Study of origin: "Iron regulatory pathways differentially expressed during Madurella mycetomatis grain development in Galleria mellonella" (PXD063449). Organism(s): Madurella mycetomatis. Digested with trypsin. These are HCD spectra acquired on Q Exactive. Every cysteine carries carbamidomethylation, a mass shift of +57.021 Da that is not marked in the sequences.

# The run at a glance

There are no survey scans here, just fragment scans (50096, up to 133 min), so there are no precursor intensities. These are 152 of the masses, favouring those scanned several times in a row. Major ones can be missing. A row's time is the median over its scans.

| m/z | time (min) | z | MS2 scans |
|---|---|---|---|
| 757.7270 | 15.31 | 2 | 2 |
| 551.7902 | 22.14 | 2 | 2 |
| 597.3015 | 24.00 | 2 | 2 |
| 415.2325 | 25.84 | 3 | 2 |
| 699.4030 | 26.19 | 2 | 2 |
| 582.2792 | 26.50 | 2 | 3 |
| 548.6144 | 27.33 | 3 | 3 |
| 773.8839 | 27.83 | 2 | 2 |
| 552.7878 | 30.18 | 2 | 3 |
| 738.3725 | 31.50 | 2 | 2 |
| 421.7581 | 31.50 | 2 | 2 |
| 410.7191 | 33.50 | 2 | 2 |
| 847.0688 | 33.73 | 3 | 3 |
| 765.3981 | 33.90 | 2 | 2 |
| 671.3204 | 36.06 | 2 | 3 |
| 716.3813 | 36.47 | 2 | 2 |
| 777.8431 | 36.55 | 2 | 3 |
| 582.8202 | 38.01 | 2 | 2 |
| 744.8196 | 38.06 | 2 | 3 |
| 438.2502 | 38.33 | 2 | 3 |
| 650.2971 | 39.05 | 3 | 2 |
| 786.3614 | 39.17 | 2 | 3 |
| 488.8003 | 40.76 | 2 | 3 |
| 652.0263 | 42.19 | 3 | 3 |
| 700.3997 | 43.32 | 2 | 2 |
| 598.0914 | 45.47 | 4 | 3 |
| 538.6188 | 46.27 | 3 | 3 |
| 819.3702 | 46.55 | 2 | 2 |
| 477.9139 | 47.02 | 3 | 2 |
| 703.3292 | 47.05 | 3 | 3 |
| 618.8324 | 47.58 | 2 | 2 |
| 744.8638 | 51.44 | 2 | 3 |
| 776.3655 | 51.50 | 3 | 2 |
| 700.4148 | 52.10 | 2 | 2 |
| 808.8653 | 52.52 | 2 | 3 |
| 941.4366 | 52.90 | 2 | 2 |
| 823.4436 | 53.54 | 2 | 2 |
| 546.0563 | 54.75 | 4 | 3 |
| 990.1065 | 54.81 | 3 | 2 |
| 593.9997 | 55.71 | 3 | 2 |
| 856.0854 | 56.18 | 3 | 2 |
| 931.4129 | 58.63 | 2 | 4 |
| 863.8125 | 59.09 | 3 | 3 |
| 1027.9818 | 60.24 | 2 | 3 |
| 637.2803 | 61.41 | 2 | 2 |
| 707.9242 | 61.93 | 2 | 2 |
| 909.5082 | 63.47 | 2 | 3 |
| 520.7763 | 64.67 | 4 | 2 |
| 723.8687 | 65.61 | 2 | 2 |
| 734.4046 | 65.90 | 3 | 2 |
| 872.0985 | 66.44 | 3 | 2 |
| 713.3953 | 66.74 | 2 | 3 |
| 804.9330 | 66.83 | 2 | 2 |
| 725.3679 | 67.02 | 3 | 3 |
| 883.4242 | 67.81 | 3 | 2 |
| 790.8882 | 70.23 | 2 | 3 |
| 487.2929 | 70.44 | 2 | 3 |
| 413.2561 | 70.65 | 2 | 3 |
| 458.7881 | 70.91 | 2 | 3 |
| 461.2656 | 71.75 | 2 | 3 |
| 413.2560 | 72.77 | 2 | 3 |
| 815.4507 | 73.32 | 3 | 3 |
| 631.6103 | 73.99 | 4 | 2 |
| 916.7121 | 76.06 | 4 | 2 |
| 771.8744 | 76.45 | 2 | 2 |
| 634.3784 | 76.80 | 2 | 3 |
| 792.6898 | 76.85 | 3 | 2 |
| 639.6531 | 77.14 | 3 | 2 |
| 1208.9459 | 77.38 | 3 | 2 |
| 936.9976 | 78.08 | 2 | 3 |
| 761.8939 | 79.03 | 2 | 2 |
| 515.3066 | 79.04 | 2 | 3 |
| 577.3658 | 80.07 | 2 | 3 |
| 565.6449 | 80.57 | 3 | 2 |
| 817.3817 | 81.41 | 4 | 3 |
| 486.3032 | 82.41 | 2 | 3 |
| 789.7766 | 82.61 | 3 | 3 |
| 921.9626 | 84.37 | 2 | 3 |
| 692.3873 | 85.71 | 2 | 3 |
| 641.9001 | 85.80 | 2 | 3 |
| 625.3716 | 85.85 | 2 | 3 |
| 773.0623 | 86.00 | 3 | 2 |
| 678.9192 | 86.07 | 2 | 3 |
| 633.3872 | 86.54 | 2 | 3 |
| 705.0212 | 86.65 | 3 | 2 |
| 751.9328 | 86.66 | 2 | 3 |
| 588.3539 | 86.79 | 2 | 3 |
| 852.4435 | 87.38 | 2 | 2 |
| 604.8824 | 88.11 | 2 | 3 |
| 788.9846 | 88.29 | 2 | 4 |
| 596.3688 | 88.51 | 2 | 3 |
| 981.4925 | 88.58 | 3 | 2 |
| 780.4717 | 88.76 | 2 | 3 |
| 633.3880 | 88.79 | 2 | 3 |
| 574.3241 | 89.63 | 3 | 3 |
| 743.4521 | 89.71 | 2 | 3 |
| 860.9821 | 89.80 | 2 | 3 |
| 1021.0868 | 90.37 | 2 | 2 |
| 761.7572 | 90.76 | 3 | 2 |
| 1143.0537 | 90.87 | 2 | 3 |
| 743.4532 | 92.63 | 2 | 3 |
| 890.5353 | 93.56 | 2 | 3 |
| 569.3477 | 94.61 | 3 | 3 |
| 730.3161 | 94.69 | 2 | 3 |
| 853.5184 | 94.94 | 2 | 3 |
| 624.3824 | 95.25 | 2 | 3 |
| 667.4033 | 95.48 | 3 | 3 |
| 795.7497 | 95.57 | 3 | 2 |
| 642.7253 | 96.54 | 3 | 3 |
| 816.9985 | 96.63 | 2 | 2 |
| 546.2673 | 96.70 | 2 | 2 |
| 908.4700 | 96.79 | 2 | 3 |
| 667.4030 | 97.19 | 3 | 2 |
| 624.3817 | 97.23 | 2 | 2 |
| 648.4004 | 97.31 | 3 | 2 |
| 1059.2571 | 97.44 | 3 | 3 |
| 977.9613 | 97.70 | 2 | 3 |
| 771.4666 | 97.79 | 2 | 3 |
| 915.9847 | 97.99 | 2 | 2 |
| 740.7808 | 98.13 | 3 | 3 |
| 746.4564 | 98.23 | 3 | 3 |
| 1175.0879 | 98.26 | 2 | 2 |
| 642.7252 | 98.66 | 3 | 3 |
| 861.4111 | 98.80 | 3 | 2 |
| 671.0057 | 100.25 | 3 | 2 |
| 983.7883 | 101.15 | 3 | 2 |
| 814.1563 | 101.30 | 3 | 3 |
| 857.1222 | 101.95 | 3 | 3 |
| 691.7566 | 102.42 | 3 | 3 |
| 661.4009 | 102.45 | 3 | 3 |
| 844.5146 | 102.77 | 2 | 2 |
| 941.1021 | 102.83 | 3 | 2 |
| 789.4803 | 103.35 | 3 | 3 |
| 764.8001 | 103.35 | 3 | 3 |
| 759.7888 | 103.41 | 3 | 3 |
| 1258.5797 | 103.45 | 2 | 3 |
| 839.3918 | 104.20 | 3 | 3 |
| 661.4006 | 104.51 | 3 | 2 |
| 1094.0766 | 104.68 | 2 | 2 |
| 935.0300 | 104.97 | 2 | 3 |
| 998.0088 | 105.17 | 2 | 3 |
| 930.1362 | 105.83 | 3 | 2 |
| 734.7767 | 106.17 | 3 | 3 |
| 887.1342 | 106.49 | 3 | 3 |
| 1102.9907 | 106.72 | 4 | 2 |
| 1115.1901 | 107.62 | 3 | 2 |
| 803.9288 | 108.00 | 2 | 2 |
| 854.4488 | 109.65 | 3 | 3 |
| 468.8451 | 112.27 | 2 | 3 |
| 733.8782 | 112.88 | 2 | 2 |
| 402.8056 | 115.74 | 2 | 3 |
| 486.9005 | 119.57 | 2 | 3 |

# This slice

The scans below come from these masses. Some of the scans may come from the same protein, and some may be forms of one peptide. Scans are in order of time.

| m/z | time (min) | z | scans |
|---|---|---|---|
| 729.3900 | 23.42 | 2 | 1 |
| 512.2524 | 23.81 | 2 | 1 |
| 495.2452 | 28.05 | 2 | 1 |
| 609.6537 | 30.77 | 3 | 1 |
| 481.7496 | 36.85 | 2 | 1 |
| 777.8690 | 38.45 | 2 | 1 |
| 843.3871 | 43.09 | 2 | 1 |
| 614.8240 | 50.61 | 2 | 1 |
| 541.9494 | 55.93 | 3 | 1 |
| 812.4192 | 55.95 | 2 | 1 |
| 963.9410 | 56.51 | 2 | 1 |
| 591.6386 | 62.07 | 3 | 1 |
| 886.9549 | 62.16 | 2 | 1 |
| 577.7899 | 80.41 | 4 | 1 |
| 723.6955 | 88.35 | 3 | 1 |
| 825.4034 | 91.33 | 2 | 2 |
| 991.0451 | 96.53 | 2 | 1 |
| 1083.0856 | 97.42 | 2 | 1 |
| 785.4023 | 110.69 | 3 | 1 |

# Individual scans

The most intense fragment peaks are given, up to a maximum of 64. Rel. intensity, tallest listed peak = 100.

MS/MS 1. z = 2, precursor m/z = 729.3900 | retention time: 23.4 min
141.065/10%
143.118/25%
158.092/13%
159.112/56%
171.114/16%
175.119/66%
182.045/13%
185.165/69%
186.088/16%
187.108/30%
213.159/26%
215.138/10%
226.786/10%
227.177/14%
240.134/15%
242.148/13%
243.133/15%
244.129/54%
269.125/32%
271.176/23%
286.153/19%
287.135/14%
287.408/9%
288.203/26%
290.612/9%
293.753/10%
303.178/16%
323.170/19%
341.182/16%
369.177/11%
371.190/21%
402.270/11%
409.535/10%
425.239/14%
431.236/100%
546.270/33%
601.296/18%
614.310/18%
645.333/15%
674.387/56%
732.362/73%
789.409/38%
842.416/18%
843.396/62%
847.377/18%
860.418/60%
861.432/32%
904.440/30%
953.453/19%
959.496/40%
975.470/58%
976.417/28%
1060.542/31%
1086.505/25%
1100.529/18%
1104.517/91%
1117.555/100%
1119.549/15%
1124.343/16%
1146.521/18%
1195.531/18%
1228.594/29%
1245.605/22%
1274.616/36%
Matches:
#1 VLQGTVQSVDQQR, probability 99%
Source protein: Apoptosis-inducing factor 2 (MMYC01_202532, A0A175W9P9)
Interpreted peaks:
175.119 → y1
303.178 → y2
431.236 → y3
546.270 → y4
645.333 → y5
732.362 → y6
860.418 → y7
959.496 → y8
1060.542 → y9
1117.555 → y10
1245.605 → y11
213.159 → b2
158.092 → y1-NH3
286.153 → y2-NH3
842.416 → y7-H2O
843.396 → y7-NH3
1100.529 → y10-NH3
1228.594 → y11-NH3
614.310 → y11-H2O²⁺
185.165 → a2
159.112 → int SV-CO
186.088 → int QG
187.108 → int SV
242.148 → int LQ
269.125 → int QGT-H2O
287.135 → int QGT

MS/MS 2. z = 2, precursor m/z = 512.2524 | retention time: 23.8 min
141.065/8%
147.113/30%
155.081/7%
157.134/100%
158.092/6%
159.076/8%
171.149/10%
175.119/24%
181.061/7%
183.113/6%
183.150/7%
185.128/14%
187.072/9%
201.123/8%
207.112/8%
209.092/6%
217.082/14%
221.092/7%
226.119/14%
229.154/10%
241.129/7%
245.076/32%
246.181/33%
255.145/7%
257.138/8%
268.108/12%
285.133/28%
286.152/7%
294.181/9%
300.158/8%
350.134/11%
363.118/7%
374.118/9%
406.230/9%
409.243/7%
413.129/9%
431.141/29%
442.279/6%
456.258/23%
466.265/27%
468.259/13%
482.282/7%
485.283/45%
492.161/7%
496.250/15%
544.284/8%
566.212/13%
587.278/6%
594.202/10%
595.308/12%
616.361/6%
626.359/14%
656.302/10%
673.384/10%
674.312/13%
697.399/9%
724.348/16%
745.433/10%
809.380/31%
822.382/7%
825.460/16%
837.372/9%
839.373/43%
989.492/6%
Matches:
#1 ALDEEGYVK, probability 99%
Source protein: Apoptosis-inducing factor 2 (MMYC01_202532, A0A175W9P9)
Interpreted peaks:
147.113 → y1
246.181 → y2
409.243 → y3
466.265 → y4
595.308 → y5
724.348 → y6
839.373 → y7
185.128 → b2
300.158 → b3
229.154 → y2-NH3
157.134 → a2
350.134 → int EGY
374.118 → int DEE
431.141 → int DEEG

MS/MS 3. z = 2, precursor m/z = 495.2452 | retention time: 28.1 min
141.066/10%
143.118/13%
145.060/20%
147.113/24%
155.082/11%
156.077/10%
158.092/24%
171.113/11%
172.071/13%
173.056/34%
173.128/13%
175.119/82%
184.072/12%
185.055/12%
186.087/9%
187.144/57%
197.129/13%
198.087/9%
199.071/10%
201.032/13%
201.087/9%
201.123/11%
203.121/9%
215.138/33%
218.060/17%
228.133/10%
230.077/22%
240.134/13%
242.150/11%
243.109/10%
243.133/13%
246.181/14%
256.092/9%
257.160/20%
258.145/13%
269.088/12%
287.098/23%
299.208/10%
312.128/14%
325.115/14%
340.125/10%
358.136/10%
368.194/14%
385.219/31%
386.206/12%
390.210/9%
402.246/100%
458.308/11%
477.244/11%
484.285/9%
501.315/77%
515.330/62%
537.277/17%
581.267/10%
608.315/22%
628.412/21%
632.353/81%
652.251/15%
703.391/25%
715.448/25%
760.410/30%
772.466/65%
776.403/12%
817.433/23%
Matches:
#1 DGGGAMVGGLR, probability 99%
Source protein: Inositol-1-monophosphatase (MMYC01_206251, A0A175VXN4)
Interpreted peaks:
175.119 → y1
402.246 → y4
501.315 → y5
632.353 → y6
703.391 → y7
760.410 → y8
817.433 → y9
173.056 → b2
230.077 → b3
287.098 → b4
358.136 → b5
158.092 → y1-NH3
385.219 → y4-NH3
484.285 → y5-NH3
269.088 → b4-H2O
340.125 → b5-H2O
145.060 → a2
143.118 → int GL-CO
171.113 → int GL
172.071 → int GGG
186.087 → int GGA
228.133 → int GGL
243.109 → int GGGA

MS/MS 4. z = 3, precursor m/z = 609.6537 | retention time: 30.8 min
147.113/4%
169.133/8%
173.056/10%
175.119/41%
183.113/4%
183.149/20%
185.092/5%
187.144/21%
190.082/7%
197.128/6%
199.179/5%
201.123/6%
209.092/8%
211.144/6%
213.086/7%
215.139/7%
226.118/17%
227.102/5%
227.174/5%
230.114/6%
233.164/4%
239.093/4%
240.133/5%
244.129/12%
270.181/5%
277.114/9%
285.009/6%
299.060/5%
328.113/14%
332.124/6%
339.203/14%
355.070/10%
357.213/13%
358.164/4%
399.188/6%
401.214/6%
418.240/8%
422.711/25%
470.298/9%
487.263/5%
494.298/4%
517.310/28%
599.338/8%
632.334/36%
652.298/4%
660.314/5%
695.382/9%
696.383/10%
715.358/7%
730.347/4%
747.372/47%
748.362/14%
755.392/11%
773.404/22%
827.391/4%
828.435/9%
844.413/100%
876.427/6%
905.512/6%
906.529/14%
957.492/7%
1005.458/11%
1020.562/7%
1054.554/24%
Matches:
#1 DKLLSSEPLPDDVKDR, probability 99%
Source protein: Apoptosis-inducing factor 2 (MMYC01_202532, A0A175W9P9)
Interpreted peaks:
175.119 → y1
418.240 → y3
517.310 → y4
632.334 → y5
747.372 → y6
844.413 → y7
422.711 → y7²⁺
957.492 → y8
1054.554 → y9
244.129 → b2
357.213 → b3
470.298 → b4
773.404 → b7
401.214 → y3-NH3
827.391 → y7-NH3
226.118 → b2-H2O
227.102 → b2-NH3
339.203 → b3-H2O
755.392 → b7-H2O
183.113 → int LS-H2O
183.149 → int PL-CO
185.092 → int PD-CO
199.179 → int LL-CO
201.123 → int LS
211.144 → int PL
213.086 → int PD
227.174 → int LL
328.113 → int PDD

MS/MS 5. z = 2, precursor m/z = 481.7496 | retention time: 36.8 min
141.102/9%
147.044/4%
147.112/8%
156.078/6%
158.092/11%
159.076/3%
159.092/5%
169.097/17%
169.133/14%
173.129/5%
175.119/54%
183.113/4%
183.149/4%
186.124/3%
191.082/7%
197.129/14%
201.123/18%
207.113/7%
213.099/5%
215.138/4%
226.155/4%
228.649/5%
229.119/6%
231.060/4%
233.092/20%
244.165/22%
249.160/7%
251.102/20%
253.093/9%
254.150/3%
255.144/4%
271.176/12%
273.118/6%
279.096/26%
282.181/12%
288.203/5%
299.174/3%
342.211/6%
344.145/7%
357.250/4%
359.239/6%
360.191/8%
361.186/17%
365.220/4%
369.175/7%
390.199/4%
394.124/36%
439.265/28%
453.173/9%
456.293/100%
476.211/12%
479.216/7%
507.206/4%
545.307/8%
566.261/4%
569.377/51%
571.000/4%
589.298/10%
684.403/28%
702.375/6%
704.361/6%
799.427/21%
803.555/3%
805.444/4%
Matches:
#1 YDDIPALR, probability 99%
Source protein: Apoptosis-inducing factor 2 (MMYC01_202532, A0A175W9P9)
Interpreted peaks:
175.119 → y1
288.203 → y2
359.239 → y3
456.293 → y4
228.649 → y4²⁺
569.377 → y5
684.403 → y6
799.427 → y7
279.096 → b2
394.124 → b3
507.206 → b4
158.092 → y1-NH3
271.176 → y2-NH3
342.211 → y3-NH3
439.265 → y4-NH3
251.102 → a2
479.216 → a4
141.102 → int PA-CO
169.097 → int PA
201.123 → int DI-CO
229.119 → int DI
231.060 → int DD
282.181 → int IPA
344.145 → int DDI

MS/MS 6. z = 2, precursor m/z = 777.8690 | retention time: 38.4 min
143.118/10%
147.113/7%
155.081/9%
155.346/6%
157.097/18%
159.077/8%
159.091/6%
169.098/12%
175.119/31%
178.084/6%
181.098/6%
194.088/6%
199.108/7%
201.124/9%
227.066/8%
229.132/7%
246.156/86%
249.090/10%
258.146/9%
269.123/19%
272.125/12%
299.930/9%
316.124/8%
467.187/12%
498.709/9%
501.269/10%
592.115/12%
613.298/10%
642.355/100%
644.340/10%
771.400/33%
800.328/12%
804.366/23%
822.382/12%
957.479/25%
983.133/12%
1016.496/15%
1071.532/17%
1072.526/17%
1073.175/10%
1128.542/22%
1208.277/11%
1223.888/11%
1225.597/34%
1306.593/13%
Matches:
#1 ASGNPGNWEPALDAR, probability 99%
Source protein: Inositol-1-monophosphatase (MMYC01_206251, A0A175VXN4)
Interpreted peaks:
175.119 → y1
246.156 → y2
642.355 → y6
771.400 → y7
957.479 → y8
1071.532 → y9
1128.542 → y10
1225.597 → y11
613.298 → y11²⁺
159.077 → b2
229.132 → y2-NH3
467.187 → b6-NH3
155.081 → int PG
169.098 → int PA
269.123 → int GNP
159.091 → immonium W
1072.526 → y9 M+1

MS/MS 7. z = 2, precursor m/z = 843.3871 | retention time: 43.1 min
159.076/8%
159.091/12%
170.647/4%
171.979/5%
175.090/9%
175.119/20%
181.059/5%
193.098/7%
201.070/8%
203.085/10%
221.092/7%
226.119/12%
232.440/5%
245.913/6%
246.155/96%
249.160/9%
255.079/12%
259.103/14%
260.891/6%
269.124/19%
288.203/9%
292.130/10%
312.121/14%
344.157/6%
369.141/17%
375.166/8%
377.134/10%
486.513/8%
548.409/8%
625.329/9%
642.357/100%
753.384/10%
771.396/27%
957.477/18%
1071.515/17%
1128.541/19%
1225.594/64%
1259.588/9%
Compared with scan 6, the neutral mass is about 131.04 Da heavier. Recurring here: that scan's y1, y2, y6, y7, y8, y9, y10 and y11.
Matches:
#1 MASGNPGNWEPALDAR, probability 99%
Source protein: Inositol-1-monophosphatase (MMYC01_206251, A0A175VXN4)
Interpreted peaks:
175.119 → y1
246.155 → y2
642.357 → y6
771.396 → y7
957.477 → y8
1071.515 → y9
1128.541 → y10
1225.594 → y11
203.085 → b2
344.157 → y3-NH3
625.329 → y6-NH3
753.384 → y7-H2O
175.090 → a2
159.076 → int AS
259.103 → int SGN
269.124 → int GNP
159.091 → immonium W

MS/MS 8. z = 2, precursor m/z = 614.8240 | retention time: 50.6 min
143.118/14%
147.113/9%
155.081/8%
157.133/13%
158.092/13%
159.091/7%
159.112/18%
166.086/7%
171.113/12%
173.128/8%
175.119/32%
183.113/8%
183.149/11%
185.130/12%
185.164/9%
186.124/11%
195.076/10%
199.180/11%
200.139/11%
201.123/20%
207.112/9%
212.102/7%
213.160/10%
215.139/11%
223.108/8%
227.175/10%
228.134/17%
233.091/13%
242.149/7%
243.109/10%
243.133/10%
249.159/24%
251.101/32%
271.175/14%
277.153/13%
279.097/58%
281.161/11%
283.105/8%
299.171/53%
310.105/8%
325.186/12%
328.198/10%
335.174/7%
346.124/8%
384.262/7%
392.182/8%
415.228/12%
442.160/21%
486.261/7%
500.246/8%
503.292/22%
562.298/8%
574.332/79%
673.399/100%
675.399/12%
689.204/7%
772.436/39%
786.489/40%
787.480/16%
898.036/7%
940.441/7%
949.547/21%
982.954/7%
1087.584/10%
Matches:
#1 YDYLVAASGLR picked at isotope +1, probability 99%
Source protein: Apoptosis-inducing factor 2 (MMYC01_202532, A0A175W9P9)
Interpreted peaks:
175.119 → y1
503.292 → y5
574.332 → y6
673.399 → y7
786.489 → y8
949.547 → y9
279.097 → b2
442.160 → b3
940.441 → b9
158.092 → y1-NH3
271.175 → y2-NH3
328.198 → y3-NH3
415.228 → y4-NH3
486.261 → y5-NH3
251.101 → a2
143.118 → int VA-CO
171.113 → int VA
185.164 → int LV-CO
213.160 → int LV
242.149 → int VAA
249.159 → int YL-CO
277.153 → int YL
392.182 → int DYL

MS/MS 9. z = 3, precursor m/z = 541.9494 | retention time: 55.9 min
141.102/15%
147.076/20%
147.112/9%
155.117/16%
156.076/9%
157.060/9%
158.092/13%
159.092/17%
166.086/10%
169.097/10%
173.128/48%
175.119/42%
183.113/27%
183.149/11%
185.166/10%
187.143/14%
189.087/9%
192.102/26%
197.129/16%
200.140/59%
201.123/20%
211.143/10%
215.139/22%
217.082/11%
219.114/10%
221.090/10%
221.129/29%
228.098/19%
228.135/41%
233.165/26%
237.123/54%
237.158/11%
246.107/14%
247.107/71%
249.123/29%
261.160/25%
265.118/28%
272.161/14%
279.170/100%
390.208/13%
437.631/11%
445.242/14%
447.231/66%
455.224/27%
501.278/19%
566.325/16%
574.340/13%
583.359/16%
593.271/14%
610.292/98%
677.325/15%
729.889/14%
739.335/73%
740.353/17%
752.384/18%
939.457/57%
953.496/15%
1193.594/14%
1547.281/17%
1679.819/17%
Matches:
#1 NLSSALVSIEYGSQR, probability 99%
Source protein: Inositol-1-monophosphatase (MMYC01_206251, A0A175VXN4)
Interpreted peaks:
175.119 → y1
390.208 → y3
447.231 → y4
610.292 → y5
739.335 → y6
939.457 → y8
228.135 → b2
158.092 → y1-NH3
593.271 → y5-NH3
455.224 → b5-H2O
200.140 → a2
228.098 → int SSA-H2O
246.107 → int SSA
272.161 → int SAL

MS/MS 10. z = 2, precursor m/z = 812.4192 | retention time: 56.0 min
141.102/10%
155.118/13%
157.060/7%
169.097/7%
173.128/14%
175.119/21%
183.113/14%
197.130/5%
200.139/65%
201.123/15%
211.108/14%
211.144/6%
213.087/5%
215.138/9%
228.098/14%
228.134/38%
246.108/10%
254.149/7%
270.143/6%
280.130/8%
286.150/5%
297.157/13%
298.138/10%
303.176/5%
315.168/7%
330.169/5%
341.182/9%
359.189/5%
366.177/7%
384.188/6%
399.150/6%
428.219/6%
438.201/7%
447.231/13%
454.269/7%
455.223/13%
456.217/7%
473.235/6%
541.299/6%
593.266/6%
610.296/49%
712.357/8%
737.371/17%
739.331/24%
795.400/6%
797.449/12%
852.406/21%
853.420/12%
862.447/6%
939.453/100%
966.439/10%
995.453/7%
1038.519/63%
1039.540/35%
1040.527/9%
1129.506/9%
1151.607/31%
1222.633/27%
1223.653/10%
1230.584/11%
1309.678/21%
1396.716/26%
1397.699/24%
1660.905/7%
Same neutral mass as scan 9, in a different charge state and at about the same time. Recurring here: that scan's b2, y1, y4, y5, y6 and y8.
Matches:
#1 NLSSALVSIEYGSQR, probability 99%
Source protein: Inositol-1-monophosphatase (MMYC01_206251, A0A175VXN4)
Interpreted peaks:
175.119 → y1
303.176 → y2
447.231 → y4
610.296 → y5
739.331 → y6
852.406 → y7
939.453 → y8
1038.519 → y9
1151.607 → y10
1222.633 → y11
1309.678 → y12
1396.716 → y13
228.134 → b2
315.168 → b3
473.235 → b5
286.150 → y2-NH3
593.266 → y5-NH3
211.108 → b2-NH3
297.157 → b3-H2O
298.138 → b3-NH3
384.188 → b4-H2O
455.223 → b5-H2O
456.217 → b5-NH3
200.139 → a2
173.128 → int LS-CO
183.113 → int LS-H2O
201.123 → int LS
228.098 → int SSA-H2O
246.108 → int SSA

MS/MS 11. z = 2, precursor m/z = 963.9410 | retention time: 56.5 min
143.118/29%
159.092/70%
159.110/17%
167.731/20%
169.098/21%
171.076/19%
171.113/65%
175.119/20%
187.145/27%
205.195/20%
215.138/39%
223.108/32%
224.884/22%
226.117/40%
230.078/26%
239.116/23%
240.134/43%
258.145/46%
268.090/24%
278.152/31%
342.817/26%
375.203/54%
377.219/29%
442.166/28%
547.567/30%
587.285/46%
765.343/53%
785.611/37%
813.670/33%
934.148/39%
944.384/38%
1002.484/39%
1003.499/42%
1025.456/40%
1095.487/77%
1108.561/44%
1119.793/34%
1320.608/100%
Matches:
#1 AVSYWPQAGMASGEDVMK, probability 90%
Source protein: Apoptosis-inducing factor 2 (MMYC01_202532, A0A175W9P9)
Interpreted peaks:
278.152 → y2
377.219 → y3
765.343 → y7
1095.487 → y11
1320.608 → y13
171.113 → b2
258.145 → b3
240.134 → b3-H2O
143.118 → a2
159.092 → immonium W

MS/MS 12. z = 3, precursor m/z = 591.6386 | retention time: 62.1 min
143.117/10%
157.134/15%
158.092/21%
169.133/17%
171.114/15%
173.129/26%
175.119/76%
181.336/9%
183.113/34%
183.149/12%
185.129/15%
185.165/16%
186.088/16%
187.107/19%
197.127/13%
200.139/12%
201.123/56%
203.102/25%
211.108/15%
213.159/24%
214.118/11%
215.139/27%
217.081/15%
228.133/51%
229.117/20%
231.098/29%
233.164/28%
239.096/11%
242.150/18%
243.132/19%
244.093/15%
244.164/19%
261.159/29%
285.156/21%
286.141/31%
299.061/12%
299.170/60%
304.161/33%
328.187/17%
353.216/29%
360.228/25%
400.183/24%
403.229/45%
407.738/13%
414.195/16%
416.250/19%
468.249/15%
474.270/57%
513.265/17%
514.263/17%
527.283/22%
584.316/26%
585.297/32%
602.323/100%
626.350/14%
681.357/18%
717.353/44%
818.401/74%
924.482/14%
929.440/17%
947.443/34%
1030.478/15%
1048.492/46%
Matches:
#1 LNAVDIVTETDQAVER, probability 99%
Source protein: Inositol-1-monophosphatase (MMYC01_206251, A0A175VXN4)
Interpreted peaks:
175.119 → y1
304.161 → y2
403.229 → y3
474.270 → y4
602.323 → y5
717.353 → y6
818.401 → y7
947.443 → y8
1048.492 → y9
228.133 → b2
299.170 → b3
513.265 → b5
626.350 → b6
158.092 → y1-NH3
584.316 → y5-H2O
585.297 → y5-NH3
929.440 → y8-H2O
1030.478 → y9-H2O
211.108 → b2-NH3
200.139 → a2
143.117 → int AV-CO
171.114 → int AV
173.129 → int VT-CO
183.113 → int VT-H2O
185.165 → int IV-CO
186.088 → int NA
201.123 → int VT
203.102 → int TE-CO
213.159 → int IV
217.081 → int TD
229.117 → int DI
231.098 → int TE
244.093 → int DQ
285.156 → int NAV
286.141 → int AVD
328.187 → int VDI
400.183 → int NAVD
414.195 → int DQAV

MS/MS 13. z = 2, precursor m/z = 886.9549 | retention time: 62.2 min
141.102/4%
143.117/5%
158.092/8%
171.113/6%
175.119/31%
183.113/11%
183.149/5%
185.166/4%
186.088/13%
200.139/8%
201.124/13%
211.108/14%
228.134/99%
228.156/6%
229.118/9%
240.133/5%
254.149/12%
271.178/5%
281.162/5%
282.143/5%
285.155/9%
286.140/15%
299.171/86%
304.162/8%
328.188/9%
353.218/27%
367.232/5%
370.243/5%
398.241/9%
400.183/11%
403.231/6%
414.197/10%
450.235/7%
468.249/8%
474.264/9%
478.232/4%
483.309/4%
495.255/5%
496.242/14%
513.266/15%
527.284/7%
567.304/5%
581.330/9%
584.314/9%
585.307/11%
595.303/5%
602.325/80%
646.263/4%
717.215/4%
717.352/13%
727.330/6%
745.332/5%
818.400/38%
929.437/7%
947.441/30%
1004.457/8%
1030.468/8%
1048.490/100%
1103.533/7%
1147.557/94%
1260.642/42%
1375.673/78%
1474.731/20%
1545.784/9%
The same neutral mass as scan 12, at another charge and at about the same time. Shared peaks include that scan's y2, y3, y4, y5, y6, y7, y8 and y9.
Matches:
#1 LNAVDIVTETDQAVER, probability 99%
Source protein: Inositol-1-monophosphatase (MMYC01_206251, A0A175VXN4)
Interpreted peaks:
175.119 → y1
304.162 → y2
403.231 → y3
474.264 → y4
602.325 → y5
717.352 → y6
818.400 → y7
947.441 → y8
1048.490 → y9
1147.557 → y10
1260.642 → y11
1375.673 → y12
1474.731 → y13
1545.784 → y14
228.134 → b2
299.171 → b3
398.241 → b4
513.266 → b5
158.092 → y1-NH3
584.314 → y5-H2O
929.437 → y8-H2O
211.108 → b2-NH3
281.162 → b3-H2O
282.143 → b3-NH3
495.255 → b5-H2O
496.242 → b5-NH3
200.139 → a2
271.178 → a3
370.243 → a4
143.117 → int AV-CO
171.113 → int AV
183.113 → int VT-H2O
186.088 → int NA
201.124 → int VT
229.118 → int DI
285.155 → int NAV
286.140 → int AVD
328.188 → int VDI
400.183 → int NAVD
414.197 → int DQAV

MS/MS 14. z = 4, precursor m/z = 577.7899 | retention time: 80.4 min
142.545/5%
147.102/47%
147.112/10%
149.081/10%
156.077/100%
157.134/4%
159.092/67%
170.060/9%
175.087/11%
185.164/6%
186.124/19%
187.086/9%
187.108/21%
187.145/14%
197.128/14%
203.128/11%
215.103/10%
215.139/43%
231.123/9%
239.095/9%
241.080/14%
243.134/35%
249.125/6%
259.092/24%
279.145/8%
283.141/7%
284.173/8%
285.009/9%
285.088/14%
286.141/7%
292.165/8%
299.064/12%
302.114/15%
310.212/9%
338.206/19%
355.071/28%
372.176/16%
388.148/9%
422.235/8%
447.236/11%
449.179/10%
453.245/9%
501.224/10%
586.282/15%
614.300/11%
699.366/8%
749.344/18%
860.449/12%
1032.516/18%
Matches:
#1 EIIEEFWDVIGDGKLDYKH picked at isotope +2, probability 90%
Source protein: Inositol-1-monophosphatase (MMYC01_206251, A0A175VXN4)
Interpreted peaks:
156.077 → y1
284.173 → y2
447.236 → y3
860.449 → y7
1032.516 → y9
243.134 → b2
614.300 → b5
338.206 → b3-H2O
215.139 → a2
186.124 → int GK
187.108 → int DV-CO
215.103 → int DV
241.080 → int EE-H2O
259.092 → int EE
286.141 → int IGD
292.165 → int YK
302.114 → int WD
372.176 → int IEE
449.179 → int FWD
159.092 → immonium W

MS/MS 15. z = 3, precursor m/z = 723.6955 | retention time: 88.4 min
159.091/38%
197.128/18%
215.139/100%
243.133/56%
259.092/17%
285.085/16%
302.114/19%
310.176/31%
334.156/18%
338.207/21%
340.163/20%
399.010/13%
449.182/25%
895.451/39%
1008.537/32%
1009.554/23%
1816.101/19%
Matches:
#1 EIIEEFWDVIGDGKLDYK, probability 60%
#2 anything else, probability 40%
Source protein: Inositol-1-monophosphatase (MMYC01_206251, A0A175VXN4), if the peptide is right
Interpreted peaks:
310.176 → y2
895.451 → y8
1008.537 → y9
243.133 → b2
338.207 → b3-H2O
215.139 → a2
259.092 → int EE
302.114 → int WD
334.156 → int FW
449.182 → int FWD
159.091 → immonium W

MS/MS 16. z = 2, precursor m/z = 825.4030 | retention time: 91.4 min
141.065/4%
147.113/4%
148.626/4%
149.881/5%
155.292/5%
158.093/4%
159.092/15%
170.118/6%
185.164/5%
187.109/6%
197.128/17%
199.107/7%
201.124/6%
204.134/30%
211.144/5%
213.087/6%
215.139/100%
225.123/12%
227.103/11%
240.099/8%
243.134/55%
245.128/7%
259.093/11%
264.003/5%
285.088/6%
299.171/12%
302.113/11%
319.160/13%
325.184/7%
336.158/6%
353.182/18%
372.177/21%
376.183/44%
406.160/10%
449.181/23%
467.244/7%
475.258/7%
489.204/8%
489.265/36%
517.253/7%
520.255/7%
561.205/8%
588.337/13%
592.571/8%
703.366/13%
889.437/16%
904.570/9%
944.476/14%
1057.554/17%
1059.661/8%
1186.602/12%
Matches:
#1 EIIEEFWDVIGDGK, probability 99%
Source protein: Inositol-1-monophosphatase (MMYC01_206251, A0A175VXN4)
Interpreted peaks:
147.113 → y1
204.134 → y2
319.160 → y3
376.183 → y4
489.265 → y5
588.337 → y6
703.366 → y7
889.437 → y8
243.134 → b2
187.109 → y2-NH3
225.123 → b2-H2O
467.244 → b4-H2O
215.139 → a2
259.093 → int EE
302.113 → int WD
372.177 → int IEE
406.160 → int EEF
449.181 → int FWD
159.092 → immonium W

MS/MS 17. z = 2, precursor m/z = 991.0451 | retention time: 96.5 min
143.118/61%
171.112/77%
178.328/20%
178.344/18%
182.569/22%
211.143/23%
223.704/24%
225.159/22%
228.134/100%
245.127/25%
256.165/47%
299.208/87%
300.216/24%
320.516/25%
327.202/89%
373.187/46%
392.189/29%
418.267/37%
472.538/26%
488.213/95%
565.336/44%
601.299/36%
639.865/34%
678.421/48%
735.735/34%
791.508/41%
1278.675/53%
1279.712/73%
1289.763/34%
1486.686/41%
Matches:
#1 AVGVVYNPFQDLLFTGIK, probability 90%
Source protein: Inositol-1-monophosphatase (MMYC01_206251, A0A175VXN4)
Interpreted peaks:
418.267 → y4
565.336 → y5
678.421 → y6
791.508 → y7
639.865 → y11²⁺
171.112 → b2
228.134 → b3
327.202 → b4
299.208 → y3-H2O
143.118 → a2
256.165 → int VGV
373.187 → int PFQ
488.213 → int PFQD
601.299 → int PFQDL

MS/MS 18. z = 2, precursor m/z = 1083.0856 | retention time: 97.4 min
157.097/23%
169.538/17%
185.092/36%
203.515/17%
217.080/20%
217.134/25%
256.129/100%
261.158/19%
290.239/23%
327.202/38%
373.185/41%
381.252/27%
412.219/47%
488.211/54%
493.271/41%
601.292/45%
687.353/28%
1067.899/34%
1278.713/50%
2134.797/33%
Matches:
#1 SPAVGVVYNPFQDLLFTGIK, probability 60%
#2 anything else, probability 40%
Source protein: Inositol-1-monophosphatase (MMYC01_206251, A0A175VXN4), if the peptide is right
Interpreted peaks:
1278.713 → y11
185.092 → b2
256.129 → b3
412.219 → b5
493.271 → b6-H2O
157.097 → a2
261.158 → int LF
327.202 → int AVGV
373.185 → int PFQ
488.211 → int PFQD

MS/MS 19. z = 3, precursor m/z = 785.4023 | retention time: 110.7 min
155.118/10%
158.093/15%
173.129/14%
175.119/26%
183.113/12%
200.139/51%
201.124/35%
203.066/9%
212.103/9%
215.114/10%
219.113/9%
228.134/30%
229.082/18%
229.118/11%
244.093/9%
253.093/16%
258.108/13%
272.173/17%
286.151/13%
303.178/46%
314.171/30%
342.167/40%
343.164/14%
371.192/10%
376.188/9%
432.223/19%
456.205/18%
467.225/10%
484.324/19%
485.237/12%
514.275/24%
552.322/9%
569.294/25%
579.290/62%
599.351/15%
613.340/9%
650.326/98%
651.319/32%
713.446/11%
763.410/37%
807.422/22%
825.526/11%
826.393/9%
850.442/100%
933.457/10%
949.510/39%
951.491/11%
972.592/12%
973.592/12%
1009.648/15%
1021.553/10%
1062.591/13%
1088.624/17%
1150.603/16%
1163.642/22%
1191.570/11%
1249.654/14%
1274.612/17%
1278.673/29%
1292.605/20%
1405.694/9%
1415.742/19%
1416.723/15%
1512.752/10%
Matches:
#1 [+42.0106]-ADINLQEIHDTLVSIAFEAGR, probability 99%
Source protein: Inositol-1-monophosphatase (MMYC01_206251, A0A175VXN4)
Interpreted peaks:
175.119 → y1
303.178 → y3
432.223 → y4
579.290 → y5
650.326 → y6
763.410 → y7
850.442 → y8
949.510 → y9
1062.591 → y10
1163.642 → y11
1278.673 → y12
229.082 → b2
342.167 → b3
456.205 → b4
569.294 → b5
826.393 → b7
1191.570 → b10
1292.605 → b11
1405.694 → b12
158.093 → y1-NH3
215.114 → y2-NH3
286.151 → y3-NH3
1274.612 → b11-H2O
314.171 → a3
173.129 → int SI-CO
183.113 → int SI-H2O
200.139 → int IN-CO
201.124 → int SI
219.113 → int AF
228.134 → int IN
229.118 → int DI
253.093 → int HD
258.108 → int QE
343.164 → int DIN
371.192 → int LQE
467.225 → int IHDT
485.237 → int NLQE

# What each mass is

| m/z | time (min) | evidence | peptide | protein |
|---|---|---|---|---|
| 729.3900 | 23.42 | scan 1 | VLQGTVQSVDQQR | Apoptosis-inducing factor 2 (A0A175W9P9) |
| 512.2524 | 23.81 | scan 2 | ALDEEGYVK | Apoptosis-inducing factor 2 (A0A175W9P9) |
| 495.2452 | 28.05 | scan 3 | DGGGAMVGGLR | Inositol-1-monophosphatase (A0A175VXN4) |
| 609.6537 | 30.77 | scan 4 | DKLLSSEPLPDDVKDR | Apoptosis-inducing factor 2 (A0A175W9P9) |
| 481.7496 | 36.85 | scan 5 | YDDIPALR | Apoptosis-inducing factor 2 (A0A175W9P9) |
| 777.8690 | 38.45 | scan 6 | ASGNPGNWEPALDAR | Inositol-1-monophosphatase (A0A175VXN4) |
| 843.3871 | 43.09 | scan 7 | MASGNPGNWEPALDAR | Inositol-1-monophosphatase (A0A175VXN4) |
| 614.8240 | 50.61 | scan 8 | YDYLVAASGLR picked at isotope +1 | Apoptosis-inducing factor 2 (A0A175W9P9) |
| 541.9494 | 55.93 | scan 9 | NLSSALVSIEYGSQR | Inositol-1-monophosphatase (A0A175VXN4) |
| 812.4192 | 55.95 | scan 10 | NLSSALVSIEYGSQR | Inositol-1-monophosphatase (A0A175VXN4) |
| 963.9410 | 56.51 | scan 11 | AVSYWPQAGMASGEDVMK | Apoptosis-inducing factor 2 (A0A175W9P9) |
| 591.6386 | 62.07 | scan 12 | LNAVDIVTETDQAVER | Inositol-1-monophosphatase (A0A175VXN4) |
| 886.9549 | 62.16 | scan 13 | LNAVDIVTETDQAVER | Inositol-1-monophosphatase (A0A175VXN4) |
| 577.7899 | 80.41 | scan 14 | EIIEEFWDVIGDGKLDYKH picked at isotope +2 | Inositol-1-monophosphatase (A0A175VXN4) |
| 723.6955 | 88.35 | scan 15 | EIIEEFWDVIGDGKLDYK (uncertain) | Inositol-1-monophosphatase (A0A175VXN4), if the peptide is right |
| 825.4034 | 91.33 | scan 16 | EIIEEFWDVIGDGK | Inositol-1-monophosphatase (A0A175VXN4) |
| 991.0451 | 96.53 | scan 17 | AVGVVYNPFQDLLFTGIK | Inositol-1-monophosphatase (A0A175VXN4) |
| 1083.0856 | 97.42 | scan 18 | SPAVGVVYNPFQDLLFTGIK (uncertain) | Inositol-1-monophosphatase (A0A175VXN4), if the peptide is right |
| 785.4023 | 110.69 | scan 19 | [+42.0106]-ADINLQEIHDTLVSIAFEAGR | Inositol-1-monophosphatase (A0A175VXN4) |

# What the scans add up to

- Scans 1, 2, 4, 5, 8 and 11: 6 peptides of Apoptosis-inducing factor 2 (MMYC01_202532, A0A175W9P9). These scans cover residues 93-100, 106-118, 137-147, 212-227, 293-301 and 380-397 of its 421 residues.
- Scans 3, 6, 7, 9, 10, 12, 13, 14, 16, 17 and 19: 9 peptides of Inositol-1-monophosphatase (MMYC01_206251, A0A175VXN4). These scans cover residues 2-22, 38-53, 118-135, 170-184, 204-214, 258-273 and 287-305 of its 305 residues. Scans 15 and 18 may belong here too.